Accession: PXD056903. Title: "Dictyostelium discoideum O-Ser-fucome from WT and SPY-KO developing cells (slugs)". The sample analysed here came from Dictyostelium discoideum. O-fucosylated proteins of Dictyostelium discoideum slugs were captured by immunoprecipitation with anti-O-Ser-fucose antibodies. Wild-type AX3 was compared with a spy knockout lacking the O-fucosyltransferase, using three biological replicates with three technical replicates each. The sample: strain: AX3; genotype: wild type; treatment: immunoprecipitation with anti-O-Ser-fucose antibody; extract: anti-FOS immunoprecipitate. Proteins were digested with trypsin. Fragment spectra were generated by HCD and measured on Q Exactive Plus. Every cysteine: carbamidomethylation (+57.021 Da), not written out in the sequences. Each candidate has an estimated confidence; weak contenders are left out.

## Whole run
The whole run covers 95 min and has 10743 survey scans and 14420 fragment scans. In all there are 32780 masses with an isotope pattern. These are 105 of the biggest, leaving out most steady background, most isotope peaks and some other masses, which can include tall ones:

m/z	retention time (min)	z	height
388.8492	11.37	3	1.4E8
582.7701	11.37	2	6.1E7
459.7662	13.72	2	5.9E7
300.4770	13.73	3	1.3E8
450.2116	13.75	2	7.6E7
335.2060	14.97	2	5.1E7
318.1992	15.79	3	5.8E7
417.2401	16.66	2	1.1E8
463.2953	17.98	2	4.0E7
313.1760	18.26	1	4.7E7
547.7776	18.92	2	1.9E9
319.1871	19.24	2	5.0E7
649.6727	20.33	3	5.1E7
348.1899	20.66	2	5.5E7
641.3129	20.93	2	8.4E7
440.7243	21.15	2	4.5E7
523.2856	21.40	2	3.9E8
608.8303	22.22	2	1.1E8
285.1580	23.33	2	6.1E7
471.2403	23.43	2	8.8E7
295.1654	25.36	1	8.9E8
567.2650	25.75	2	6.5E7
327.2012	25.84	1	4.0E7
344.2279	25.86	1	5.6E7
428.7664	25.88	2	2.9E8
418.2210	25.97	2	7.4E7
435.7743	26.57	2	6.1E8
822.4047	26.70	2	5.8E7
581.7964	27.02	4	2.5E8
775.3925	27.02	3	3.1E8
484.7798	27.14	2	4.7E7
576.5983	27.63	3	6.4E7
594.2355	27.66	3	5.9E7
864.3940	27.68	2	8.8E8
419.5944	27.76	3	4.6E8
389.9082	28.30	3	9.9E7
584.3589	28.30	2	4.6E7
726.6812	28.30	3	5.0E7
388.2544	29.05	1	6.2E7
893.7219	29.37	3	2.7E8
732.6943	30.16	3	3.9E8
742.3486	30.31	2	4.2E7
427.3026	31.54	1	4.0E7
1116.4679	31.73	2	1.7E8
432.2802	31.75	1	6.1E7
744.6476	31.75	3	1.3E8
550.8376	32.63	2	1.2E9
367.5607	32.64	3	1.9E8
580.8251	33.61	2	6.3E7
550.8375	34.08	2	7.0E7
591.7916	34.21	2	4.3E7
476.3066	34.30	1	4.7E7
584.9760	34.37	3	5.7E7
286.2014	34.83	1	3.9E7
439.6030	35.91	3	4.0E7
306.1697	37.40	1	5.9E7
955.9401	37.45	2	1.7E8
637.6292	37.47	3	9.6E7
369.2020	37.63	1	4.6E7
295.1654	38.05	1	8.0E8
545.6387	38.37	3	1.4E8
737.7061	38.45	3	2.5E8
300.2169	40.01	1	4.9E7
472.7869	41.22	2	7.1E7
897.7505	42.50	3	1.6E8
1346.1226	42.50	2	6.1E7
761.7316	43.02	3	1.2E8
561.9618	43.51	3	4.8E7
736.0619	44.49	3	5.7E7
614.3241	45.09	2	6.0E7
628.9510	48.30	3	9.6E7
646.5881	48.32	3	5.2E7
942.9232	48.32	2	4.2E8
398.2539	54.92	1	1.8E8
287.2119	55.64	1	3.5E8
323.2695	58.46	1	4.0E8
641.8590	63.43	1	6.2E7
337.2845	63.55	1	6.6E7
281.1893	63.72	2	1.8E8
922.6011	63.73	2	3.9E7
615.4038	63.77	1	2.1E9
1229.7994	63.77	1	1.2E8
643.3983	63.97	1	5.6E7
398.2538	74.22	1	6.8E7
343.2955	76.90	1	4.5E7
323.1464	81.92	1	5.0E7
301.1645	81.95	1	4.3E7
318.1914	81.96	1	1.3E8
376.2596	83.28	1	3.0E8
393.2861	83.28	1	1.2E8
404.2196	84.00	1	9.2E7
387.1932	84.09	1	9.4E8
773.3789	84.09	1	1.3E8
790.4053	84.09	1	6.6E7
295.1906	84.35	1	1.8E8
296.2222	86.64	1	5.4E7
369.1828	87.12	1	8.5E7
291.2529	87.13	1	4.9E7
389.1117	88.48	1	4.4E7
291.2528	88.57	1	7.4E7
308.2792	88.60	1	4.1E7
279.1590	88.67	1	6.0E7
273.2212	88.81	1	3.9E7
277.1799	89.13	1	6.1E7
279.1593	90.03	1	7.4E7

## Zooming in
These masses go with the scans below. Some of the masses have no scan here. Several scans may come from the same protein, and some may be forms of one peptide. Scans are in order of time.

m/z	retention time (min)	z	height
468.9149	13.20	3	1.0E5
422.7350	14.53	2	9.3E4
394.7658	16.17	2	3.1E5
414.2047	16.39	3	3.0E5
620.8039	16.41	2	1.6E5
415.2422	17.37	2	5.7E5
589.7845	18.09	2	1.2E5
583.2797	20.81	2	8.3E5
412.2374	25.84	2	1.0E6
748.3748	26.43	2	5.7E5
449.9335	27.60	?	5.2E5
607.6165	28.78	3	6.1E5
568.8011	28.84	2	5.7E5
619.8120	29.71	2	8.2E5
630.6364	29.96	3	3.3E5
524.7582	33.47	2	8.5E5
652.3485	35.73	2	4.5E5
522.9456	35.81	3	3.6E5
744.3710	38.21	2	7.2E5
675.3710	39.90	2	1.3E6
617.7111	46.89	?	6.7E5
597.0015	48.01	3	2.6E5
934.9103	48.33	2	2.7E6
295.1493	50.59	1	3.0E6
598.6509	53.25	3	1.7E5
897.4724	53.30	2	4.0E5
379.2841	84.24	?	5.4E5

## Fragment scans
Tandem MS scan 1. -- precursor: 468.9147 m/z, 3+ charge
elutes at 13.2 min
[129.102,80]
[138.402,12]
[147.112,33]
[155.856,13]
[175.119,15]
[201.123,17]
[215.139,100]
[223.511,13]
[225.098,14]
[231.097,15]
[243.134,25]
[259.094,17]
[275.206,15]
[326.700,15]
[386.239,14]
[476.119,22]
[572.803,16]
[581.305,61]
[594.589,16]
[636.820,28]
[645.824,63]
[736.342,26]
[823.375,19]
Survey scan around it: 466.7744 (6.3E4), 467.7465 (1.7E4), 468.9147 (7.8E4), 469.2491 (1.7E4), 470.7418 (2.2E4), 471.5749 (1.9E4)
Fragment matches: 129.10 y(1)-18, 147.11 y(1), 215.14 a(2), 231.10 internal-EE-28, 243.13 b(2), 259.09 internal-EE, 275.21 y(2), 386.24 y(3)-18, 581.31 y(9)^2, 636.82 y(10)-18^2, 645.82 y(10)^2
Peptide call: IEEIEEEKEKK at M+1, good, 85%

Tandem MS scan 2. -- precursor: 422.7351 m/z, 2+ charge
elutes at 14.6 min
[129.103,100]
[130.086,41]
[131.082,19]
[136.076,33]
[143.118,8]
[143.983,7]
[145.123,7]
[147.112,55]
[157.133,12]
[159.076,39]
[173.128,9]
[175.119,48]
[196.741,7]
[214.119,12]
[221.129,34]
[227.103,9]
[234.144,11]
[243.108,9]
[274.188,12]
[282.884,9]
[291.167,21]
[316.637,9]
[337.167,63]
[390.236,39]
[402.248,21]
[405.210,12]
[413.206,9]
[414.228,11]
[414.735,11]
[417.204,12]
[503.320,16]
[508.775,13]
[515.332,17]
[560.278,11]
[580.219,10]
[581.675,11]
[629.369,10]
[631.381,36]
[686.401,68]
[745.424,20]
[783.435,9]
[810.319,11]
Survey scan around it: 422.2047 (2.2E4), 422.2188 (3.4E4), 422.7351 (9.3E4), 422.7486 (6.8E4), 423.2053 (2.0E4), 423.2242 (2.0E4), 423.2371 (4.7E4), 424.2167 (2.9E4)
Fragment matches: 131.08 a(2), 159.08 b(2), 175.12 y(1), 274.19 y(2), 402.25 y(3), 414.23 p-17^2, 515.33 y(4), 629.37 y(5), 686.40 y(6)
Peptide call: ASGNLQVR, good, 95%

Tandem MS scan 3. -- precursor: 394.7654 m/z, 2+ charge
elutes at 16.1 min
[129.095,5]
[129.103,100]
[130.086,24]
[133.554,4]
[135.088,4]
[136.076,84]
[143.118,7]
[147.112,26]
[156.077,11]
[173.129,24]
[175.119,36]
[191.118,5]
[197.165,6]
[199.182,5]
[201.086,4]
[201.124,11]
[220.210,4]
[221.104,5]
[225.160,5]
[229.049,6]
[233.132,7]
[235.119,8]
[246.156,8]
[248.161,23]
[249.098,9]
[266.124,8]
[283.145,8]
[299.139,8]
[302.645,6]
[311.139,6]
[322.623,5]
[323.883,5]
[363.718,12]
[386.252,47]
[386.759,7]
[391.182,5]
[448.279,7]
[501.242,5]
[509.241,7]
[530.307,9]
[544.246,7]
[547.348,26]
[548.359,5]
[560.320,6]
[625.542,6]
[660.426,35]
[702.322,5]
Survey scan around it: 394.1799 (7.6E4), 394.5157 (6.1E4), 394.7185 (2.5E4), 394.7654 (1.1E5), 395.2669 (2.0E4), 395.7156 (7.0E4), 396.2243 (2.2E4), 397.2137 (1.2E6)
Fragment matches: 129.10 y(1)-18, 130.09 y(1)-17, 147.11 y(1), 225.16 b(2)-17, 248.16 y(2), 386.25 p-17^2, 448.28 y(4), 547.35 y(5), 660.43 y(6)
Peptide call: KLVSITK, good, 90%

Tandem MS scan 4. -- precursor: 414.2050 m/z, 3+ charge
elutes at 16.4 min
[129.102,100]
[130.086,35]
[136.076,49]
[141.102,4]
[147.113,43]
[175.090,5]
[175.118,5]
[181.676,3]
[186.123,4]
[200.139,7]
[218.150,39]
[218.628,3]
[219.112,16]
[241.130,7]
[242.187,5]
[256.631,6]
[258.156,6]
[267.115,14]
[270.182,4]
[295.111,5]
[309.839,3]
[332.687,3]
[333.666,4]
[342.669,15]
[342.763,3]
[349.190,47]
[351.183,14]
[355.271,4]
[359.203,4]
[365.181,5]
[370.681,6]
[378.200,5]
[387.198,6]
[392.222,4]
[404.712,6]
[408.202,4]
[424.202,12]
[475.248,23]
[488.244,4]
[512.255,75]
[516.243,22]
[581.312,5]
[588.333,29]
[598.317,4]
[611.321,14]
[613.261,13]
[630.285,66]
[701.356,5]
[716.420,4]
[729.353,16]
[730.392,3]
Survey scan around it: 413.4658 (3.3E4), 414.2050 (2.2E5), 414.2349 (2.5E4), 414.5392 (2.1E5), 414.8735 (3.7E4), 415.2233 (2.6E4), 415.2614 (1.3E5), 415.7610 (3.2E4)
Fragment matches: 129.10 y(1)-18, 130.09 y(1)-17, 136.08 imm(Y), 147.11 y(1), 200.14 y(2)-18, 218.15 y(2), 241.13 b(2)-17, 256.63 y(4)^2, 258.16 b(2), 267.12 internal-YM-28, 295.11 internal-YM, 349.19 y(3), 359.20 a(3), 365.18 b(6)^2, 387.20 b(3), 408.20 p-18^3, 488.24 a(4), 512.26 y(4), 516.24 b(4), 611.32 y(5), 613.26 b(5)-17, 630.29 b(5), 701.36 a(6), 729.35 b(6)
Peptide call: TREENVYMAK, firm, 99%

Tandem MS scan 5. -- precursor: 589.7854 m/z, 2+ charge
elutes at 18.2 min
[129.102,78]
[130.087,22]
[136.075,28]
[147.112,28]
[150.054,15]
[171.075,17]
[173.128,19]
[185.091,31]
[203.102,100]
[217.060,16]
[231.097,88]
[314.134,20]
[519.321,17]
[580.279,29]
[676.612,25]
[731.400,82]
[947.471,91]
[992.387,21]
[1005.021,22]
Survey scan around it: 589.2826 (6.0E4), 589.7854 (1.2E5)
Fragment matches: 129.10 y(1)-18, 130.09 y(1)-17, 147.11 y(1), 203.10 a(2), 231.10 b(2), 314.13 internal-SEP, 519.32 y(5), 580.28 p-18^2, 731.40 y(7), 947.47 y(9)
Peptide call: TESEPDTLSAK at M+1, good, 85%

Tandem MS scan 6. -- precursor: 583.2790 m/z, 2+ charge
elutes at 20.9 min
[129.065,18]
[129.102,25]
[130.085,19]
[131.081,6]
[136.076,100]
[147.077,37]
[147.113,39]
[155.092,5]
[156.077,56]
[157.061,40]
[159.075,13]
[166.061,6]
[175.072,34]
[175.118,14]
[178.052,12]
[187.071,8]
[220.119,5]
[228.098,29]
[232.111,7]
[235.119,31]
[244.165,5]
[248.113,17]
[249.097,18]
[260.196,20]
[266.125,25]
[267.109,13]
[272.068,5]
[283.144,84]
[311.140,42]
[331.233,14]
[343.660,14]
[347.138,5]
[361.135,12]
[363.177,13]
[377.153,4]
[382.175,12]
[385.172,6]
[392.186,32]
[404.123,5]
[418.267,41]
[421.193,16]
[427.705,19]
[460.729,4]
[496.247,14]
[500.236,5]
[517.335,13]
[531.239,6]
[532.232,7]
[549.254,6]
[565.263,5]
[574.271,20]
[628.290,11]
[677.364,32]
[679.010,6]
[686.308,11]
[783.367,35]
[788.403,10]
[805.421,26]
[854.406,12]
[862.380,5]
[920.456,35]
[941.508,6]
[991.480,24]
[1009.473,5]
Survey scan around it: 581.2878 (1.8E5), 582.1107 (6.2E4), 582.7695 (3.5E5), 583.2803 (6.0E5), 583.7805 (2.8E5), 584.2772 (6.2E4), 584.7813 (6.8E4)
Fragment matches: 129.10 y(1)-18, 130.09 y(1)-17, 147.08 a(2), 147.11 y(1), 157.06 b(2)-18, 175.07 b(2), 228.10 b(3)-18, 260.20 y(2), 331.23 y(3), 347.14 internal-CVS, 361.14 b(4), 404.12 internal-DQC, 418.27 y(4), 460.73 y(8)^2, 496.25 y(9)^2, 517.34 y(5), 574.27 p-18^2, 677.36 y(6), 788.40 y(7)-17, 805.42 y(7), 920.46 y(8), 991.48 y(9)
Peptide call: SSADQCVSALK, firm, 99%

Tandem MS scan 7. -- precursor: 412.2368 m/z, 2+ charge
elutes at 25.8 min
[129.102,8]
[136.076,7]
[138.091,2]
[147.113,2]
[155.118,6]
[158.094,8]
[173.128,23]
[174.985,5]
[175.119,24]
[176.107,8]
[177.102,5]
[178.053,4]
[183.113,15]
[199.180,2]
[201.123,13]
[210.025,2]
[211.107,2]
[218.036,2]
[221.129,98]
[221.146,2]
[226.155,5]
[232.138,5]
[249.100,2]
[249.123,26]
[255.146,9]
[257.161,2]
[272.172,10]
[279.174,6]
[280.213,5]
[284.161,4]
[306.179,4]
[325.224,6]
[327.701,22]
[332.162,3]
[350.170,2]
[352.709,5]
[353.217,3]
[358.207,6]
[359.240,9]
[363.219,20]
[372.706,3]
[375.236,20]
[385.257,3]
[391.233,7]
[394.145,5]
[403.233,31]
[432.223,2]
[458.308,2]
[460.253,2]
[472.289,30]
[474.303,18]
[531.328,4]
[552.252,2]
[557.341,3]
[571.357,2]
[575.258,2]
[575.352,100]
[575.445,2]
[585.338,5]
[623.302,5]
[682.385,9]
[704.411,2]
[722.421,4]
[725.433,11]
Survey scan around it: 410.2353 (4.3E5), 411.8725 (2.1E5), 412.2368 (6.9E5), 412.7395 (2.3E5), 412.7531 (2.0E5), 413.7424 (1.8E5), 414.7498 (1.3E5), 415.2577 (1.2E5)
Fragment matches: 158.09 y(1)-17, 173.13 internal-TV-28, 175.12 y(1), 183.11 internal-TV-18, 201.12 internal-TV, 221.13 a(2), 249.12 b(2), 257.16 y(2)-17, 279.17 y(5)-18^2, 332.16 b(3)-18, 350.17 b(3), 352.71 y(6)-18^2, 358.21 y(3)-17, 375.24 y(3), 403.23 p-18^2, 474.30 y(4), 557.34 y(5)-18, 575.35 y(5), 704.41 y(6)-18, 722.42 y(6)
Peptide call: TFTVTVR, firm, 99%

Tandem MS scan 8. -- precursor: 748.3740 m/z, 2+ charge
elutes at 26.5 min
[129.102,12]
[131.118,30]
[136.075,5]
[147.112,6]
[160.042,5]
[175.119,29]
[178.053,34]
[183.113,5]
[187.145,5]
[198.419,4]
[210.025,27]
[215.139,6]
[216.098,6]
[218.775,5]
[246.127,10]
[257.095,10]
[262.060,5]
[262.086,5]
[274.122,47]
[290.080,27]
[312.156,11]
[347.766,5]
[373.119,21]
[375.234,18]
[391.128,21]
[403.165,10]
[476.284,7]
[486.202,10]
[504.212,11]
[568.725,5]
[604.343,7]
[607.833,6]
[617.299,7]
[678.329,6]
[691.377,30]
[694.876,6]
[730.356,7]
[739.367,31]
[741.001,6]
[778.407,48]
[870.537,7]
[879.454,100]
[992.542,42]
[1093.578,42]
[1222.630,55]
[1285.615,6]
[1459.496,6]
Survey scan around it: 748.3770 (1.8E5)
Fragment matches: 175.12 y(1), 187.15 internal-TL-28, 215.14 internal-TL, 216.10 internal-SQ, 246.13 a(2), 262.09 internal-CE-28, 274.12 b(2), 290.08 internal-CE, 373.12 internal-CET-18, 375.23 y(3), 391.13 internal-CET, 403.17 b(3), 476.28 y(4), 486.20 b(4)-18, 504.21 b(4), 604.34 y(5), 617.30 b(5), 691.38 y(6), 739.37 p-18^2, 778.41 y(7), 879.45 y(8), 992.54 y(9), 1093.58 y(10), 1222.63 y(11)
Peptide call: ICETLTSSQTSIR, firm, 99%

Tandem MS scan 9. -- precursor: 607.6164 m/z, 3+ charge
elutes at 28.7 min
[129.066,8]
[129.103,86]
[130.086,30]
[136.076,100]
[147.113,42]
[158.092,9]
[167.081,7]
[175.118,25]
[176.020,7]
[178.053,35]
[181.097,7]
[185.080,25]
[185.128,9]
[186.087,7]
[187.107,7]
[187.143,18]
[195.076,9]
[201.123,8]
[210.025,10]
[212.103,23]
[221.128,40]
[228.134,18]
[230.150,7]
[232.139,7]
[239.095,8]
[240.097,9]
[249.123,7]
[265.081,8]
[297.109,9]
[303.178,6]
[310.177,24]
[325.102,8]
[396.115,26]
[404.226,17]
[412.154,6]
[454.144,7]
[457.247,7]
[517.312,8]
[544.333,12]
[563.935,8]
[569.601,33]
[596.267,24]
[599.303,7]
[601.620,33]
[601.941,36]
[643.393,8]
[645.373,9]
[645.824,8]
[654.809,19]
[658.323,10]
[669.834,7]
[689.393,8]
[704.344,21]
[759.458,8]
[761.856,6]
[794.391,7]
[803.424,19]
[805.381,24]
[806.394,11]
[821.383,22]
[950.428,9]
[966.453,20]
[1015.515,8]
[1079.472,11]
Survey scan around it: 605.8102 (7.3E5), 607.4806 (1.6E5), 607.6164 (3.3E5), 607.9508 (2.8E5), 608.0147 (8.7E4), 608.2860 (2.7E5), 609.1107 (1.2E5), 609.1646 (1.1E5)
Fragment matches: 129.10 y(1)-18, 130.09 y(1)-17, 136.08 imm(Y), 147.11 y(1), 195.08 b(2)-17, 201.12 internal-VT, 212.10 b(2), 230.15 internal-TK, 310.18 y(2), 457.25 y(3), 569.60 y(14)^3, 596.27 b(6)-18, 601.62 p-18^3, 601.94 p-17^3, 654.81 y(10)^2, 658.32 y(5), 704.34 y(11)^2, 761.86 y(12)^2, 805.38 y(13)^2, 821.38 y(6), 950.43 y(7), 1079.47 y(8)
Peptide call: NPSDVTKEEYNSFYK, firm, 99%

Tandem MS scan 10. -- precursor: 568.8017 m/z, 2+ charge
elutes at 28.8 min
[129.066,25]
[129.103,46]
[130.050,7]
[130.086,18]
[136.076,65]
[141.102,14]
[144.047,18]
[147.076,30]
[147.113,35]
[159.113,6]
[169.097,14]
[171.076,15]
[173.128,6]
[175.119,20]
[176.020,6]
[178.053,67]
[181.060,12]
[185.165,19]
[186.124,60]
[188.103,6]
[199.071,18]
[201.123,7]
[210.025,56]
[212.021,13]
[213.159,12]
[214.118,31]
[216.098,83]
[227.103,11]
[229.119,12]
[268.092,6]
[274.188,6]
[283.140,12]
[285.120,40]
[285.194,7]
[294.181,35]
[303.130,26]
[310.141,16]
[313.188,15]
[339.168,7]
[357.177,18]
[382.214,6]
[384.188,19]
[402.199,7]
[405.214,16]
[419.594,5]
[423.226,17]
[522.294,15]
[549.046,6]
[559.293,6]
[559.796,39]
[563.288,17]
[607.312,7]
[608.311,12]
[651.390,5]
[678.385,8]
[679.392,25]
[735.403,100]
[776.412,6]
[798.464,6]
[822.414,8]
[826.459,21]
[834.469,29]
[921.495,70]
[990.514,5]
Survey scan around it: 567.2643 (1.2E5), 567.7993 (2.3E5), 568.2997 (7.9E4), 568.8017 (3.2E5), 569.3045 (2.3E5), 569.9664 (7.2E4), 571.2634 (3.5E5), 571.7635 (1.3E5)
Fragment matches: 129.10 y(1)-18, 130.09 y(1)-17, 147.11 y(1), 188.10 a(2), 199.07 b(2)-17, 201.12 internal-VE-28, 214.12 internal-VGG, 216.10 b(2), 229.12 internal-VE, 285.12 b(3)-18, 294.18 y(2), 303.13 b(3), 313.19 internal-VGGV, 384.19 b(4)-18, 402.20 b(4), 405.21 y(3)-18, 423.23 y(3), 522.29 y(4), 559.80 p-18^2, 678.39 y(6), 735.40 y(7), 834.47 y(8)
Peptide call: TNSVGGVVEFK, firm, 99%

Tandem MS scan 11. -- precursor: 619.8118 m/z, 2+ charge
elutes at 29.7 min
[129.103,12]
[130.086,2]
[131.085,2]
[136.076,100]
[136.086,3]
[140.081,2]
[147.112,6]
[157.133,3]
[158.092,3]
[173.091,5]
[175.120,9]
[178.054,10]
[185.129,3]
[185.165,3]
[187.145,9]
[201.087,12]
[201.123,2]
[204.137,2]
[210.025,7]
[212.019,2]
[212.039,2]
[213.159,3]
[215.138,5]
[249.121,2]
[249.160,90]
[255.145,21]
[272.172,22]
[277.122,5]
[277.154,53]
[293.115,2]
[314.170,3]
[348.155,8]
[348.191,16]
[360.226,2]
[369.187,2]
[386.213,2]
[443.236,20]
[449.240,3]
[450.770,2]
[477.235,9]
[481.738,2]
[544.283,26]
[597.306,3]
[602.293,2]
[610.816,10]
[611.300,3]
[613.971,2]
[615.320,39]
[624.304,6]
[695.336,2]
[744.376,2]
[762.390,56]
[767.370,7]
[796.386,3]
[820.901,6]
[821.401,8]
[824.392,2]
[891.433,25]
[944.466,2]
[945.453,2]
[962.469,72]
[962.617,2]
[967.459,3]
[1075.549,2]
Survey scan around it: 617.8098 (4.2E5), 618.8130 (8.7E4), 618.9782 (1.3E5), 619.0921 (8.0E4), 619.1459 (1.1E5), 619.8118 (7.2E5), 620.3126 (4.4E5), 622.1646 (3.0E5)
Fragment matches: 136.08 imm(Y), 157.13 internal-LA-28, 158.09 y(1)-17, 173.09 internal-AT, 175.12 y(1), 185.13 internal-LA, 201.09 internal-AE, 249.16 a(2), 255.15 y(2)-17, 272.17 y(2), 277.15 b(2), 314.17 internal-LAE, 348.16 internal-AEF, 348.19 b(3), 369.19 y(3)-17, 386.21 y(3), 443.24 y(4), 449.24 a(4), 477.24 b(4), 481.74 y(9)^2, 544.28 y(5), 597.31 y(6)-18, 611.30 p-17^2, 615.32 y(6), 624.30 b(5), 695.34 b(6), 744.38 y(7)-18, 762.39 y(7), 796.39 b(7), 891.43 y(8), 944.47 y(9)-18, 962.47 y(9), 967.46 b(9), 1075.55 y(10)
Peptide call: YLAEFATGNPR, firm, 99%

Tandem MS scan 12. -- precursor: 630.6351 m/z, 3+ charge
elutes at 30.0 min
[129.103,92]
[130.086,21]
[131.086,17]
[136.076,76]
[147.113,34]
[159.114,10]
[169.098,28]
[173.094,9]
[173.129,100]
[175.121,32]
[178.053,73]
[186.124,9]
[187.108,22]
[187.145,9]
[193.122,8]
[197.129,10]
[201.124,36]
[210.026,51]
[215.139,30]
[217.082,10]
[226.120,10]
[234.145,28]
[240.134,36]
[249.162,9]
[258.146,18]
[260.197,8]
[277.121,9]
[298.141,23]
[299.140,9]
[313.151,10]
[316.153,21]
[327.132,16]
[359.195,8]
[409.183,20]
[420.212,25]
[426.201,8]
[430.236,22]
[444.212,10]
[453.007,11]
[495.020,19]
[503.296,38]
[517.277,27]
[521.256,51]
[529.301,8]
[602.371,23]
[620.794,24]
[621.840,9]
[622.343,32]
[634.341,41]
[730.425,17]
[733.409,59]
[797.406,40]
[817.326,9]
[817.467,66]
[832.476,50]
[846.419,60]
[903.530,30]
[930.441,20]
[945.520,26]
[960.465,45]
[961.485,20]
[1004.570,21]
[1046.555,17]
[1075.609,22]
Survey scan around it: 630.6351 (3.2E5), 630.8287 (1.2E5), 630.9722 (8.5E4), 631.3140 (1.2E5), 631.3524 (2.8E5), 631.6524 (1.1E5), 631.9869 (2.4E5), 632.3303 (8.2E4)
Fragment matches: 129.10 y(1)-18, 130.09 y(1)-17, 136.08 imm(Y), 147.11 y(1), 173.09 y(3)-18^2, 234.15 y(2), 409.18 b(7)^2, 420.21 y(4), 521.26 y(5), 634.34 y(6), 797.41 y(7), 930.44 b(8), 960.47 y(8)
Peptide call: MKEGQNEIYYITGESK, firm, 99%
Probable second peptide in the scan: VSATAVTDSVALK, 2+, precursor 631.35. Ions: 187.11 b(2), 258.15 b(3), 260.20 y(2), 359.20 b(4), 529.30 b(6), 733.41 y(7), 832.48 y(8), 1004.57 y(10), 1075.61 y(11)

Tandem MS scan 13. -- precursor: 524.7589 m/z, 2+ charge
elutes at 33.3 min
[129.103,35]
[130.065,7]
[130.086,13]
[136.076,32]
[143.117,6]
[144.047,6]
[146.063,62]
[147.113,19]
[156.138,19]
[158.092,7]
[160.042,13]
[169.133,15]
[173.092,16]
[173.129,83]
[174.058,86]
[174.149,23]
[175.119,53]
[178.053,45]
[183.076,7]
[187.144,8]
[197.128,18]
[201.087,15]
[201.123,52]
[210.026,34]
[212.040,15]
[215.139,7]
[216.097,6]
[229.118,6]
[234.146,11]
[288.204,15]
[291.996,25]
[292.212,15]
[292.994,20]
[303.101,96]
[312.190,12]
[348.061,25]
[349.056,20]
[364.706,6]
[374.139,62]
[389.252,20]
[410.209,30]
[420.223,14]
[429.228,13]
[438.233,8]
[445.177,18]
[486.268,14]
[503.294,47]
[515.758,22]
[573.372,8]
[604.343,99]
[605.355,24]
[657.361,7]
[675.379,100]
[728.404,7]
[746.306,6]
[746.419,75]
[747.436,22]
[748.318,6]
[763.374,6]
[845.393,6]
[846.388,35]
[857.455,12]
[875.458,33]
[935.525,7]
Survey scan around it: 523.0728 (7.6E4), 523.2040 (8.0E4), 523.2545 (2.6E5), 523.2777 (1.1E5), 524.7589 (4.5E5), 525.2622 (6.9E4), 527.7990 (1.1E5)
Fragment matches: 146.06 a(1), 158.09 y(1)-17, 173.09 internal-AT, 174.06 b(1), 175.12 y(1), 183.08 internal-EA-18, 187.14 internal-TL-28, 197.13 internal-TL-18, 201.09 internal-EA, 215.14 internal-TL, 216.10 internal-TN, 288.20 y(2), 303.10 b(2), 364.71 y(7)-18^2, 374.14 b(3), 389.25 y(3), 429.23 y(8)-18^2, 438.23 y(8)^2, 445.18 b(4), 486.27 y(4)-17, 503.29 y(4), 515.76 p-18^2, 604.34 y(5), 675.38 y(6), 728.40 y(7)-18, 746.42 y(7), 857.46 y(8)-18, 875.46 y(8)
Peptide call: (ac)-MEAATNTLR, firm, 99%

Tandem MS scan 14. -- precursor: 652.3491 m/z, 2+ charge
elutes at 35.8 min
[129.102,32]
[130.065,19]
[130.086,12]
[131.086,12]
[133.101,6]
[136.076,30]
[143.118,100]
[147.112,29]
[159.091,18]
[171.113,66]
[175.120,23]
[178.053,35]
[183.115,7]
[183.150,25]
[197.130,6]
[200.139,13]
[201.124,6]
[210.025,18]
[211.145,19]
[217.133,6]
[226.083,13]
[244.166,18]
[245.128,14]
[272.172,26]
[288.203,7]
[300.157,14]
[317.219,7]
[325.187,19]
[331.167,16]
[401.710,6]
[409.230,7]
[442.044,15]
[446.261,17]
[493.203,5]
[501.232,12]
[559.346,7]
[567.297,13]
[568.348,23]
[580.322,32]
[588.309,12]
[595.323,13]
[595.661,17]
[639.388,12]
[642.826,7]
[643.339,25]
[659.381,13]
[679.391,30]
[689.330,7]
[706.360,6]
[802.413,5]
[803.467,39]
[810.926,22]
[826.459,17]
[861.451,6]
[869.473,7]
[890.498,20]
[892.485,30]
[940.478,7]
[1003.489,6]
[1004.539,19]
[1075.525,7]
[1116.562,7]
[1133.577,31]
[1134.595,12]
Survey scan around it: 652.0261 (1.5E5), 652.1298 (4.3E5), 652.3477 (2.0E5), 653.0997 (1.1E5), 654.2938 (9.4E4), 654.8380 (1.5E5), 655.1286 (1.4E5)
Fragment matches: 129.10 y(1)-18, 130.09 y(1)-17, 143.12 a(2), 147.11 y(1), 171.11 b(2), 300.16 b(3), 317.22 y(3), 446.26 y(4), 501.23 b(5), 559.35 y(5), 567.30 y(10)^2, 643.34 p-18^2, 803.47 y(7), 890.50 y(8), 1004.54 y(9), 1116.56 y(10)-17, 1133.58 y(10)
Peptide call: AVENSPFIEGLK, firm, 99%

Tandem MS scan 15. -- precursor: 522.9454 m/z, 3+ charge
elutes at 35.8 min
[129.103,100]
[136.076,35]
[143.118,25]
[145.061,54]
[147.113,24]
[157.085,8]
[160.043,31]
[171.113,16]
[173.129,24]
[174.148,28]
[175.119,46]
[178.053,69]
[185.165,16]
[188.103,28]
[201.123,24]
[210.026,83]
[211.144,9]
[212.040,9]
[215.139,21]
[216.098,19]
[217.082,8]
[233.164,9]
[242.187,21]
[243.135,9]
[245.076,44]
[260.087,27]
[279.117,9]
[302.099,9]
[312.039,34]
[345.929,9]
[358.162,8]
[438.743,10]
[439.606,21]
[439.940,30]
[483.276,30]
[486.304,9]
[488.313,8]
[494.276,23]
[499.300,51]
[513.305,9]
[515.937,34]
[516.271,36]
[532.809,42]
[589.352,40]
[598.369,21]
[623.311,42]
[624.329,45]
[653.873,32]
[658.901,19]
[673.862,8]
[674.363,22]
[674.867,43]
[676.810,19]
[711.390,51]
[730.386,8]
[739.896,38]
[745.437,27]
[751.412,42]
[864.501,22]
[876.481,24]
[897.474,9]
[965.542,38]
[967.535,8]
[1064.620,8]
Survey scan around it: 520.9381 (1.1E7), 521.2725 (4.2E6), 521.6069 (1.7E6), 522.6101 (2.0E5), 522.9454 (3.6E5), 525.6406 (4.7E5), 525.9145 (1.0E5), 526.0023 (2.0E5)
Fragment matches: 136.08 imm(Y), 145.06 b(2), 175.12 y(1), 260.09 b(3), 302.10 internal-GDE, 358.16 internal-DEL, 483.28 y(8)^2, 494.28 y(4), 532.81 y(9)^2, 589.35 y(10)^2, 623.31 y(5), 653.87 y(11)^2, 711.39 y(12)^2, 739.90 y(13)^2, 751.41 y(6), 864.50 y(7), 965.54 y(8), 1064.62 y(9)
Peptide call: SGDELVTLKEYVGR at M+1, firm, 99%

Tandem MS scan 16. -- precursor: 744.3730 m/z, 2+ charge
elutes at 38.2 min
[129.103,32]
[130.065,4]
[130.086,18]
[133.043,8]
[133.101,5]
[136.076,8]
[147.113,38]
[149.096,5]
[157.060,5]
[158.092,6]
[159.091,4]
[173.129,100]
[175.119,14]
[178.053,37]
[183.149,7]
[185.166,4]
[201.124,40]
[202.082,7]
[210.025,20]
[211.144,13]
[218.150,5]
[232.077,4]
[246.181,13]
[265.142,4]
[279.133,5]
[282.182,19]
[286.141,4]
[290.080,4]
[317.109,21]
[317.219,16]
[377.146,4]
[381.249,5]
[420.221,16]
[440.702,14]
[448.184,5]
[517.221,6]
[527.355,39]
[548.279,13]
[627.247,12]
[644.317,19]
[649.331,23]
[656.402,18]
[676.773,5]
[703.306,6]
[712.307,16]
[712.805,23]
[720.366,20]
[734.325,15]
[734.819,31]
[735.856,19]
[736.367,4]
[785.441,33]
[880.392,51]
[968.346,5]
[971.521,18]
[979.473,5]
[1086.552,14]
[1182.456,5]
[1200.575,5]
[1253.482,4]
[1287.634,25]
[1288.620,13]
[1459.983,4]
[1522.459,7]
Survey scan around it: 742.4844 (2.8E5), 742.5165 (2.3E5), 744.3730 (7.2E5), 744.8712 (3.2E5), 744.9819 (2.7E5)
Fragment matches: 129.10 y(1)-18, 130.09 y(1)-17, 147.11 y(1), 159.09 imm(W), 173.13 a(2), 183.15 internal-PL-28, 201.12 b(2), 202.08 internal-SN, 211.14 internal-PL, 246.18 y(2), 282.18 internal-PLA, 317.11 internal-SND, 317.22 y(3), 381.25 internal-PLAV, 517.22 b(5), 527.36 y(5), 644.32 y(11)^2, 656.40 y(6), 703.31 b(6), 735.86 p-17^2, 785.44 y(7), 971.52 y(8), 1086.55 y(9), 1287.63 y(11)
Peptide call: SISNDWEEPLAVK, firm, 99%

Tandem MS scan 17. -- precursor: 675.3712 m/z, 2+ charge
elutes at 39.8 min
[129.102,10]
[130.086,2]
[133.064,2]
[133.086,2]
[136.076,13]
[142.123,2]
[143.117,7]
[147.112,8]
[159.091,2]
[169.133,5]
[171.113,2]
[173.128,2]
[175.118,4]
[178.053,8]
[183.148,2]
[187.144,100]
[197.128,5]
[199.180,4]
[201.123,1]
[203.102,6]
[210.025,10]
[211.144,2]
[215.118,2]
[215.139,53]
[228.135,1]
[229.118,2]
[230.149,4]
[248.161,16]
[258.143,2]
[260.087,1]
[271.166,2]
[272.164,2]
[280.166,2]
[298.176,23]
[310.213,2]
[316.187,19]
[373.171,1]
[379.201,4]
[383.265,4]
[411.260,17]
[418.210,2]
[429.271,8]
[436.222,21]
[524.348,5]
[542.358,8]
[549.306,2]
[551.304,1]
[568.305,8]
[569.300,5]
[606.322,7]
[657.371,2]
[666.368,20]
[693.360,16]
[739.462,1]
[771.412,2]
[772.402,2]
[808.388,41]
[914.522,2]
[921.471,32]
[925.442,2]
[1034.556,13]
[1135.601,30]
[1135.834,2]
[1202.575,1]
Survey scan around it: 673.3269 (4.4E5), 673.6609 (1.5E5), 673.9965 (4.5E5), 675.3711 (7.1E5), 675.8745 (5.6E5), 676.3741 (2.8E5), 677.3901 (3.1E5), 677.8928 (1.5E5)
Fragment matches: 129.10 y(1)-18, 130.09 y(1)-17, 143.12 internal-GI-28, 147.11 y(1), 171.11 internal-GI, 187.14 a(2), 197.13 b(2)-18, 201.12 internal-ID-28, 215.14 b(2), 228.14 internal-GIG, 229.12 internal-ID, 230.15 y(2)-18, 248.16 y(2), 258.14 internal-SGI, 260.09 internal-DSG, 298.18 b(3)-18, 316.19 b(3), 373.17 internal-IDSG, 379.20 y(3), 411.26 b(4)-18, 418.21 y(4)-18, 429.27 b(4), 436.22 y(4), 524.35 b(5)-18, 542.36 b(5), 549.31 y(5), 568.31 y(11)^2, 606.32 y(6), 666.37 p-18^2, 693.36 y(7), 808.39 y(8), 914.52 b(9), 921.47 y(9), 1034.56 y(10), 1135.60 y(11)
Peptide call: TLTLIDSGIGMTK, firm, 99%

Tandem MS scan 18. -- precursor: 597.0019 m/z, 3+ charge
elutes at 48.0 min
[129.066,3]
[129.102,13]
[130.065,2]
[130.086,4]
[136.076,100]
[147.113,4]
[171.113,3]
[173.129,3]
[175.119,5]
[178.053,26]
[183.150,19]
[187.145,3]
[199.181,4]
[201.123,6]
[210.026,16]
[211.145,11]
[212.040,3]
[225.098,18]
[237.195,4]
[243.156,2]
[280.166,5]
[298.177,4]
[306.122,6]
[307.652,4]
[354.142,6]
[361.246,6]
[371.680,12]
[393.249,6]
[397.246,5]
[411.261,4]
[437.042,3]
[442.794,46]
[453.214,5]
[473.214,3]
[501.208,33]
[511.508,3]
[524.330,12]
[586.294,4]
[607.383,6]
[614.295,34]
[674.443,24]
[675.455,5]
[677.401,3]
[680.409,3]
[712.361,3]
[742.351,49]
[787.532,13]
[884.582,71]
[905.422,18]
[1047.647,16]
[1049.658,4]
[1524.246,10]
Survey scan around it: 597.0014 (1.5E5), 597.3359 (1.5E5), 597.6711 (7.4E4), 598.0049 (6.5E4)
Fragment matches: 129.10 y(1)-18, 130.09 y(1)-17, 136.08 imm(Y), 147.11 y(1), 173.13 internal-IS-28, 183.15 internal-PI-28, 201.12 internal-IS, 211.15 internal-PI, 225.10 b(2), 280.17 internal-PIS-18, 298.18 internal-PIS, 307.65 b(5)^2, 354.14 b(3), 361.25 y(3), 371.68 b(6)^2, 411.26 internal-PISL, 442.79 y(8)^2, 453.21 b(7)^2, 473.21 a(4), 501.21 b(4), 524.33 y(9)^2, 614.30 b(5), 674.44 y(6), 742.35 b(6), 787.53 y(7), 884.58 y(8), 905.42 b(7), 1047.65 y(9)
Peptide call: HSEFIQYPISLLTIK, firm, 99%

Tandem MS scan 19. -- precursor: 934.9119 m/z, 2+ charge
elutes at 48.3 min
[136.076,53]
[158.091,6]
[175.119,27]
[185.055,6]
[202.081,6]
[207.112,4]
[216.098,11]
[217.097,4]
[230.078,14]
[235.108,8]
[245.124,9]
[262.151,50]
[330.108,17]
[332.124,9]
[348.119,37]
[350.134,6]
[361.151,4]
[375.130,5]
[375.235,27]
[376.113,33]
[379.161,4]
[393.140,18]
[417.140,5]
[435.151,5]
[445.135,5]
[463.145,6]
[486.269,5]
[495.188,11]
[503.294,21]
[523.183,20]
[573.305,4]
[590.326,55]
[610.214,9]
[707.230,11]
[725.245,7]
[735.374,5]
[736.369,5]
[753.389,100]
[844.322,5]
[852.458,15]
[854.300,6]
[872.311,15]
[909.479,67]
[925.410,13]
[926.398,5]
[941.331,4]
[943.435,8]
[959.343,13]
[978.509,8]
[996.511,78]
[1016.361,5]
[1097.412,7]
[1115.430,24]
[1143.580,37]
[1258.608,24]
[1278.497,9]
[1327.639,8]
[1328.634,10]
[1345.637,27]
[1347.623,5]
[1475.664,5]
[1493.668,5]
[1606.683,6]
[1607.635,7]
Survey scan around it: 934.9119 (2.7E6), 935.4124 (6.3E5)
Fragment matches: 136.08 imm(Y), 158.09 y(1)-17, 175.12 y(1), 245.12 y(2)-17, 262.15 y(2), 590.33 b(5), 735.37 b(6)-18, 753.39 b(6), 925.41 p-18^2, 1097.41 y(9)-18, 1115.43 y(9), 1278.50 y(10), 1606.68 b(13)
Peptide call: EIHPIYFMEEDSDSR at M+1, speculative, 30%

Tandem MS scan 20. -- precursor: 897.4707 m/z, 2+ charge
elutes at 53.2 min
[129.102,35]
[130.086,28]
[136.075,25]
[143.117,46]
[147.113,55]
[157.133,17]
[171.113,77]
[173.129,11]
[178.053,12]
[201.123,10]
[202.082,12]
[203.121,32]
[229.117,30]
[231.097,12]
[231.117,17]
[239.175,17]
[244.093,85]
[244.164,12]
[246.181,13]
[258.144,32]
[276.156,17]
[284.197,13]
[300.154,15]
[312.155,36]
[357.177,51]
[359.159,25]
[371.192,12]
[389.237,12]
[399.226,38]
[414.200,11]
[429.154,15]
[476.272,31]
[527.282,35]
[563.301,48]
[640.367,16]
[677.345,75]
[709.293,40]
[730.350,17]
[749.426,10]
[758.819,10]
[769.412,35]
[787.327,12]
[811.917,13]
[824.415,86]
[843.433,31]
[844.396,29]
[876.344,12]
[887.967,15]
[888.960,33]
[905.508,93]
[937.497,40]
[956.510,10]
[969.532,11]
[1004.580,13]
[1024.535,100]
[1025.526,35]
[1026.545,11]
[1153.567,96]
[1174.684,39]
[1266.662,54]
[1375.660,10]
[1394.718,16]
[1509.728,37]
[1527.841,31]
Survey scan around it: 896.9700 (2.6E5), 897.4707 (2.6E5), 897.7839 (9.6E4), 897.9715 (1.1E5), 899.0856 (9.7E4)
Fragment matches: 129.10 y(1)-18, 130.09 y(1)-17, 143.12 a(2), 147.11 y(1), 171.11 b(2), 173.13 internal-SL-28, 201.12 internal-SL, 202.08 internal-NS, 229.12 internal-ID, 244.09 internal-DQ, 258.14 y(2)-18, 276.16 y(2), 284.20 b(3), 300.15 internal-AID, 357.18 internal-IDQ, 371.19 internal-QLE, 389.24 y(3), 399.23 b(4), 476.27 y(4), 527.28 b(5), 563.30 y(5), 640.37 b(6), 677.35 y(6), 769.41 b(7), 811.92 y(14)^2, 824.42 y(7), 887.97 p-18^2, 937.50 y(8), 969.53 b(9), 1024.54 y(9), 1153.57 y(10), 1266.66 y(11), 1394.72 y(12), 1509.73 y(13)
Peptide call: VAIDQLESLFNSSLEK at M+1, firm, 99%

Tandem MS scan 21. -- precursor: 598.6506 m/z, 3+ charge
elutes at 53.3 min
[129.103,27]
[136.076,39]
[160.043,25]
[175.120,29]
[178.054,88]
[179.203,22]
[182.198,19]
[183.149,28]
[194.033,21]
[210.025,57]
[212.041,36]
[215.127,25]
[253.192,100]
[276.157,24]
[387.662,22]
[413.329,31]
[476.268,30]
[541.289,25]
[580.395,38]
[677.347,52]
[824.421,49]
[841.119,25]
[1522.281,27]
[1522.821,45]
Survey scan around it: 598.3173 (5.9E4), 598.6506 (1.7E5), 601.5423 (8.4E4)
Fragment matches: 129.10 y(1)-18, 276.16 y(2), 476.27 y(4), 677.35 y(6), 824.42 y(7)
Peptide call: VAIDQLESLFNSSLEK at M+1, good, 90%

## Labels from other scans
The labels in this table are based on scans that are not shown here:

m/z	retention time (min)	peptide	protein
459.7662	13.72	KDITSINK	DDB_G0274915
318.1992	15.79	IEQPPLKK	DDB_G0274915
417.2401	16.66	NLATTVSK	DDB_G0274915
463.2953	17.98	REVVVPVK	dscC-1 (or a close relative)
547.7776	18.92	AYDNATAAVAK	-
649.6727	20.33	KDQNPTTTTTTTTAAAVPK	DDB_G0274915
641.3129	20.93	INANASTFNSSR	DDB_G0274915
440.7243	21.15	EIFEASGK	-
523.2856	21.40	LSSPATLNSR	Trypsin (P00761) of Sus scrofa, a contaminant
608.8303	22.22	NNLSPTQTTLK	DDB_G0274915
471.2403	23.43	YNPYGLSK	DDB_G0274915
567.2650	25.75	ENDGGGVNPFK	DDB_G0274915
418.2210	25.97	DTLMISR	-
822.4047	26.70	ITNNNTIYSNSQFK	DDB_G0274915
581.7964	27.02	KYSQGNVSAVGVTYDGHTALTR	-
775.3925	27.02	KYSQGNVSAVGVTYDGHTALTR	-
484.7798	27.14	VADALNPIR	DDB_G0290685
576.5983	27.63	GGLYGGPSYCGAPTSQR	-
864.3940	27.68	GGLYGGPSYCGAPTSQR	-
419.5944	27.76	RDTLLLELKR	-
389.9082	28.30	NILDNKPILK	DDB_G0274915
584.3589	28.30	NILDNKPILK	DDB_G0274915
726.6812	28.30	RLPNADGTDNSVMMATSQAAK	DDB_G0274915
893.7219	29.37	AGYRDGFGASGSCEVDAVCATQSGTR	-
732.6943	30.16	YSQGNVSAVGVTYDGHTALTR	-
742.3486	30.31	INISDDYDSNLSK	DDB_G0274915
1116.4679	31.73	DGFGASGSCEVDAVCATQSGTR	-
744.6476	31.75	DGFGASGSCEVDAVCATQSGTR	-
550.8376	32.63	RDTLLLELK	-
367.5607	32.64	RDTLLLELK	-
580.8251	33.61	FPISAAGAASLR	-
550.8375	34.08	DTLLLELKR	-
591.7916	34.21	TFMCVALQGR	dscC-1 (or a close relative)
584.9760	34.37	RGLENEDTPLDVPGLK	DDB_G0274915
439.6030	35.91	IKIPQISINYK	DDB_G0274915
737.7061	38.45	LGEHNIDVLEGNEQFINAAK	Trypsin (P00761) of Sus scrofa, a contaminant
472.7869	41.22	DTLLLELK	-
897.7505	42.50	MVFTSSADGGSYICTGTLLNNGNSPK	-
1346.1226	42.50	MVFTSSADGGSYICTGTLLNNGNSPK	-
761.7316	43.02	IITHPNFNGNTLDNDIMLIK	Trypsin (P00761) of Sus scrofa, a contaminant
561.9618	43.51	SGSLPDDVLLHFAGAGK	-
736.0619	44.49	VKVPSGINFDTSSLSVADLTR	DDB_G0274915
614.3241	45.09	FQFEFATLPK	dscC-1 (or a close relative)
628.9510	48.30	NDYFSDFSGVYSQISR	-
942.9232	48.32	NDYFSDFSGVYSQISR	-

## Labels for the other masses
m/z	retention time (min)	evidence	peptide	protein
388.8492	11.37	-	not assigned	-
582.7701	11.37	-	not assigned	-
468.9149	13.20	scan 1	IEEIEEEKEKK at M+1	hspD
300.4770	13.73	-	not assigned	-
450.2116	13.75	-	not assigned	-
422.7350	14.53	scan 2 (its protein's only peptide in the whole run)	ASGNLQVR	vatC (rests on one peptide)
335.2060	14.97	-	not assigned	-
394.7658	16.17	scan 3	KLVSITK	hspD
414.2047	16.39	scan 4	TREENVYMAK	fttB
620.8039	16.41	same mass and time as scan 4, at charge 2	TREENVYMAK	fttB
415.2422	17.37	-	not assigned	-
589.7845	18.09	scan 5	TESEPDTLSAK at M+1	DDB_G0291650
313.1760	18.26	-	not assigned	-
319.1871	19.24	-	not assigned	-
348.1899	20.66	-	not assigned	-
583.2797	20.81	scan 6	SSADQCVSALK	CUE domain-containing protein (Q54RN9)
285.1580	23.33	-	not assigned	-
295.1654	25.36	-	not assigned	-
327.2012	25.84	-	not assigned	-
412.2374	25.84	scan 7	TFTVTVR	CUE domain-containing protein (Q54RN9)
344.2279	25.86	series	probably an ethoxylated polymer, in a series with steps of C2H4O	-
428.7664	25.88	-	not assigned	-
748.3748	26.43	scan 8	ICETLTSSQTSIR	gppA
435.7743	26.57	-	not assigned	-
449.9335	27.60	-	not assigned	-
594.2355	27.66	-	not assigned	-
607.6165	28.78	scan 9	NPSDVTKEEYNSFYK	hspD
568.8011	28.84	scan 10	TNSVGGVVEFK	gppA
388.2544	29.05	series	probably an ethoxylated polymer, in a series with steps of C2H4O	-
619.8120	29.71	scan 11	YLAEFATGNPR	fttB
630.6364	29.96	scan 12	MKEGQNEIYYITGESK	hspD
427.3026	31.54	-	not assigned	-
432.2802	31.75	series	probably an ethoxylated polymer, in a series with steps of C2H4O	-
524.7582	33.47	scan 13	(ac)-MEAATNTLR	CUE domain-containing protein (Q54RN9)
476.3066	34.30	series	probably an ethoxylated polymer, in a series with steps of C2H4O	-
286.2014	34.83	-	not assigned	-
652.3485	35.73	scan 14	AVENSPFIEGLK	hspD
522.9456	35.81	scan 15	SGDELVTLKEYVGR at M+1	hspD
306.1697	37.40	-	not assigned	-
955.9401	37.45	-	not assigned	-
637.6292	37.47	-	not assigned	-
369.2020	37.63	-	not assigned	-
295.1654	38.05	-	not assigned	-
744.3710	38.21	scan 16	SISNDWEEPLAVK	hspD
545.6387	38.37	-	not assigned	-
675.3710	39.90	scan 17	TLTLIDSGIGMTK	hspD
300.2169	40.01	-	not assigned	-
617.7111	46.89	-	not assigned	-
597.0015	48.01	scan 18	HSEFIQYPISLLTIK	hspD
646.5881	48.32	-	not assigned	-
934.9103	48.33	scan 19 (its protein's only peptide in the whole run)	EIHPIYFMEEDSDSR at M+1 (only a guess)	Uncharacterized protein (Q54AK2), if the peptide is right (rests on one peptide)
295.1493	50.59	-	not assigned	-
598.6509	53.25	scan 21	VAIDQLESLFNSSLEK at M+1	CUE domain-containing protein (Q54RN9)
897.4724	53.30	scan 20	VAIDQLESLFNSSLEK at M+1	CUE domain-containing protein (Q54RN9)
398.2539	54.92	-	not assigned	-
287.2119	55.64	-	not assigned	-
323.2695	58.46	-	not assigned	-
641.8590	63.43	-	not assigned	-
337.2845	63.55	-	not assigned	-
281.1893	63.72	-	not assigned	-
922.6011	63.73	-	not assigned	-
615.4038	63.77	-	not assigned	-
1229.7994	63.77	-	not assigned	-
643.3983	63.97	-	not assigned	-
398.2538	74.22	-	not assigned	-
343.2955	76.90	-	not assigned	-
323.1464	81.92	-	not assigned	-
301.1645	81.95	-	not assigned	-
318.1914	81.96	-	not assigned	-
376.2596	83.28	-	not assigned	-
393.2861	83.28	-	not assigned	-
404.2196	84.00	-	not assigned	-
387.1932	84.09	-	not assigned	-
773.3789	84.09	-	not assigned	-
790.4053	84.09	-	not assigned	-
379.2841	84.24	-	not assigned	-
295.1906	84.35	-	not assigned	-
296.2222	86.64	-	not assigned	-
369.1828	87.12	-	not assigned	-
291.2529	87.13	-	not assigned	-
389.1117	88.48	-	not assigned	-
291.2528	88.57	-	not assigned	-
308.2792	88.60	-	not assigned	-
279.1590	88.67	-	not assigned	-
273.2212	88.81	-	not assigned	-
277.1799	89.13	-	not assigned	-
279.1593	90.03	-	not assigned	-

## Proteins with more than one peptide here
- Scans 1, 3, 9, 12, 14, 15, 16, 17 and 18: 9 peptides of Heat shock cognate 90 kDa protein (hspD, P54651). These scans cover residues 77-89, 200-214, 236-246, 268-295, 438-467, 469-480 and 508-514 of its 700 residues.
- Scans 4 and 11: 2 peptides of 14-3-3-like protein (fttB, P54632). These scans cover residues 2-11 and 130-140 of its 252 residues.
- Scans 6, 7, 13, 20 and 21: 4 peptides of CUE domain-containing protein (DDB_G0283007, Q54RN9). These scans cover residues 1-9, 15-25, 276-291 and 314-320 of its 409 residues.
- Scans 8 and 10: 2 peptides of Glycoprotein gp100 (gppA, Q06885). These scans cover residues 262-272 and 291-303 of its 544 residues.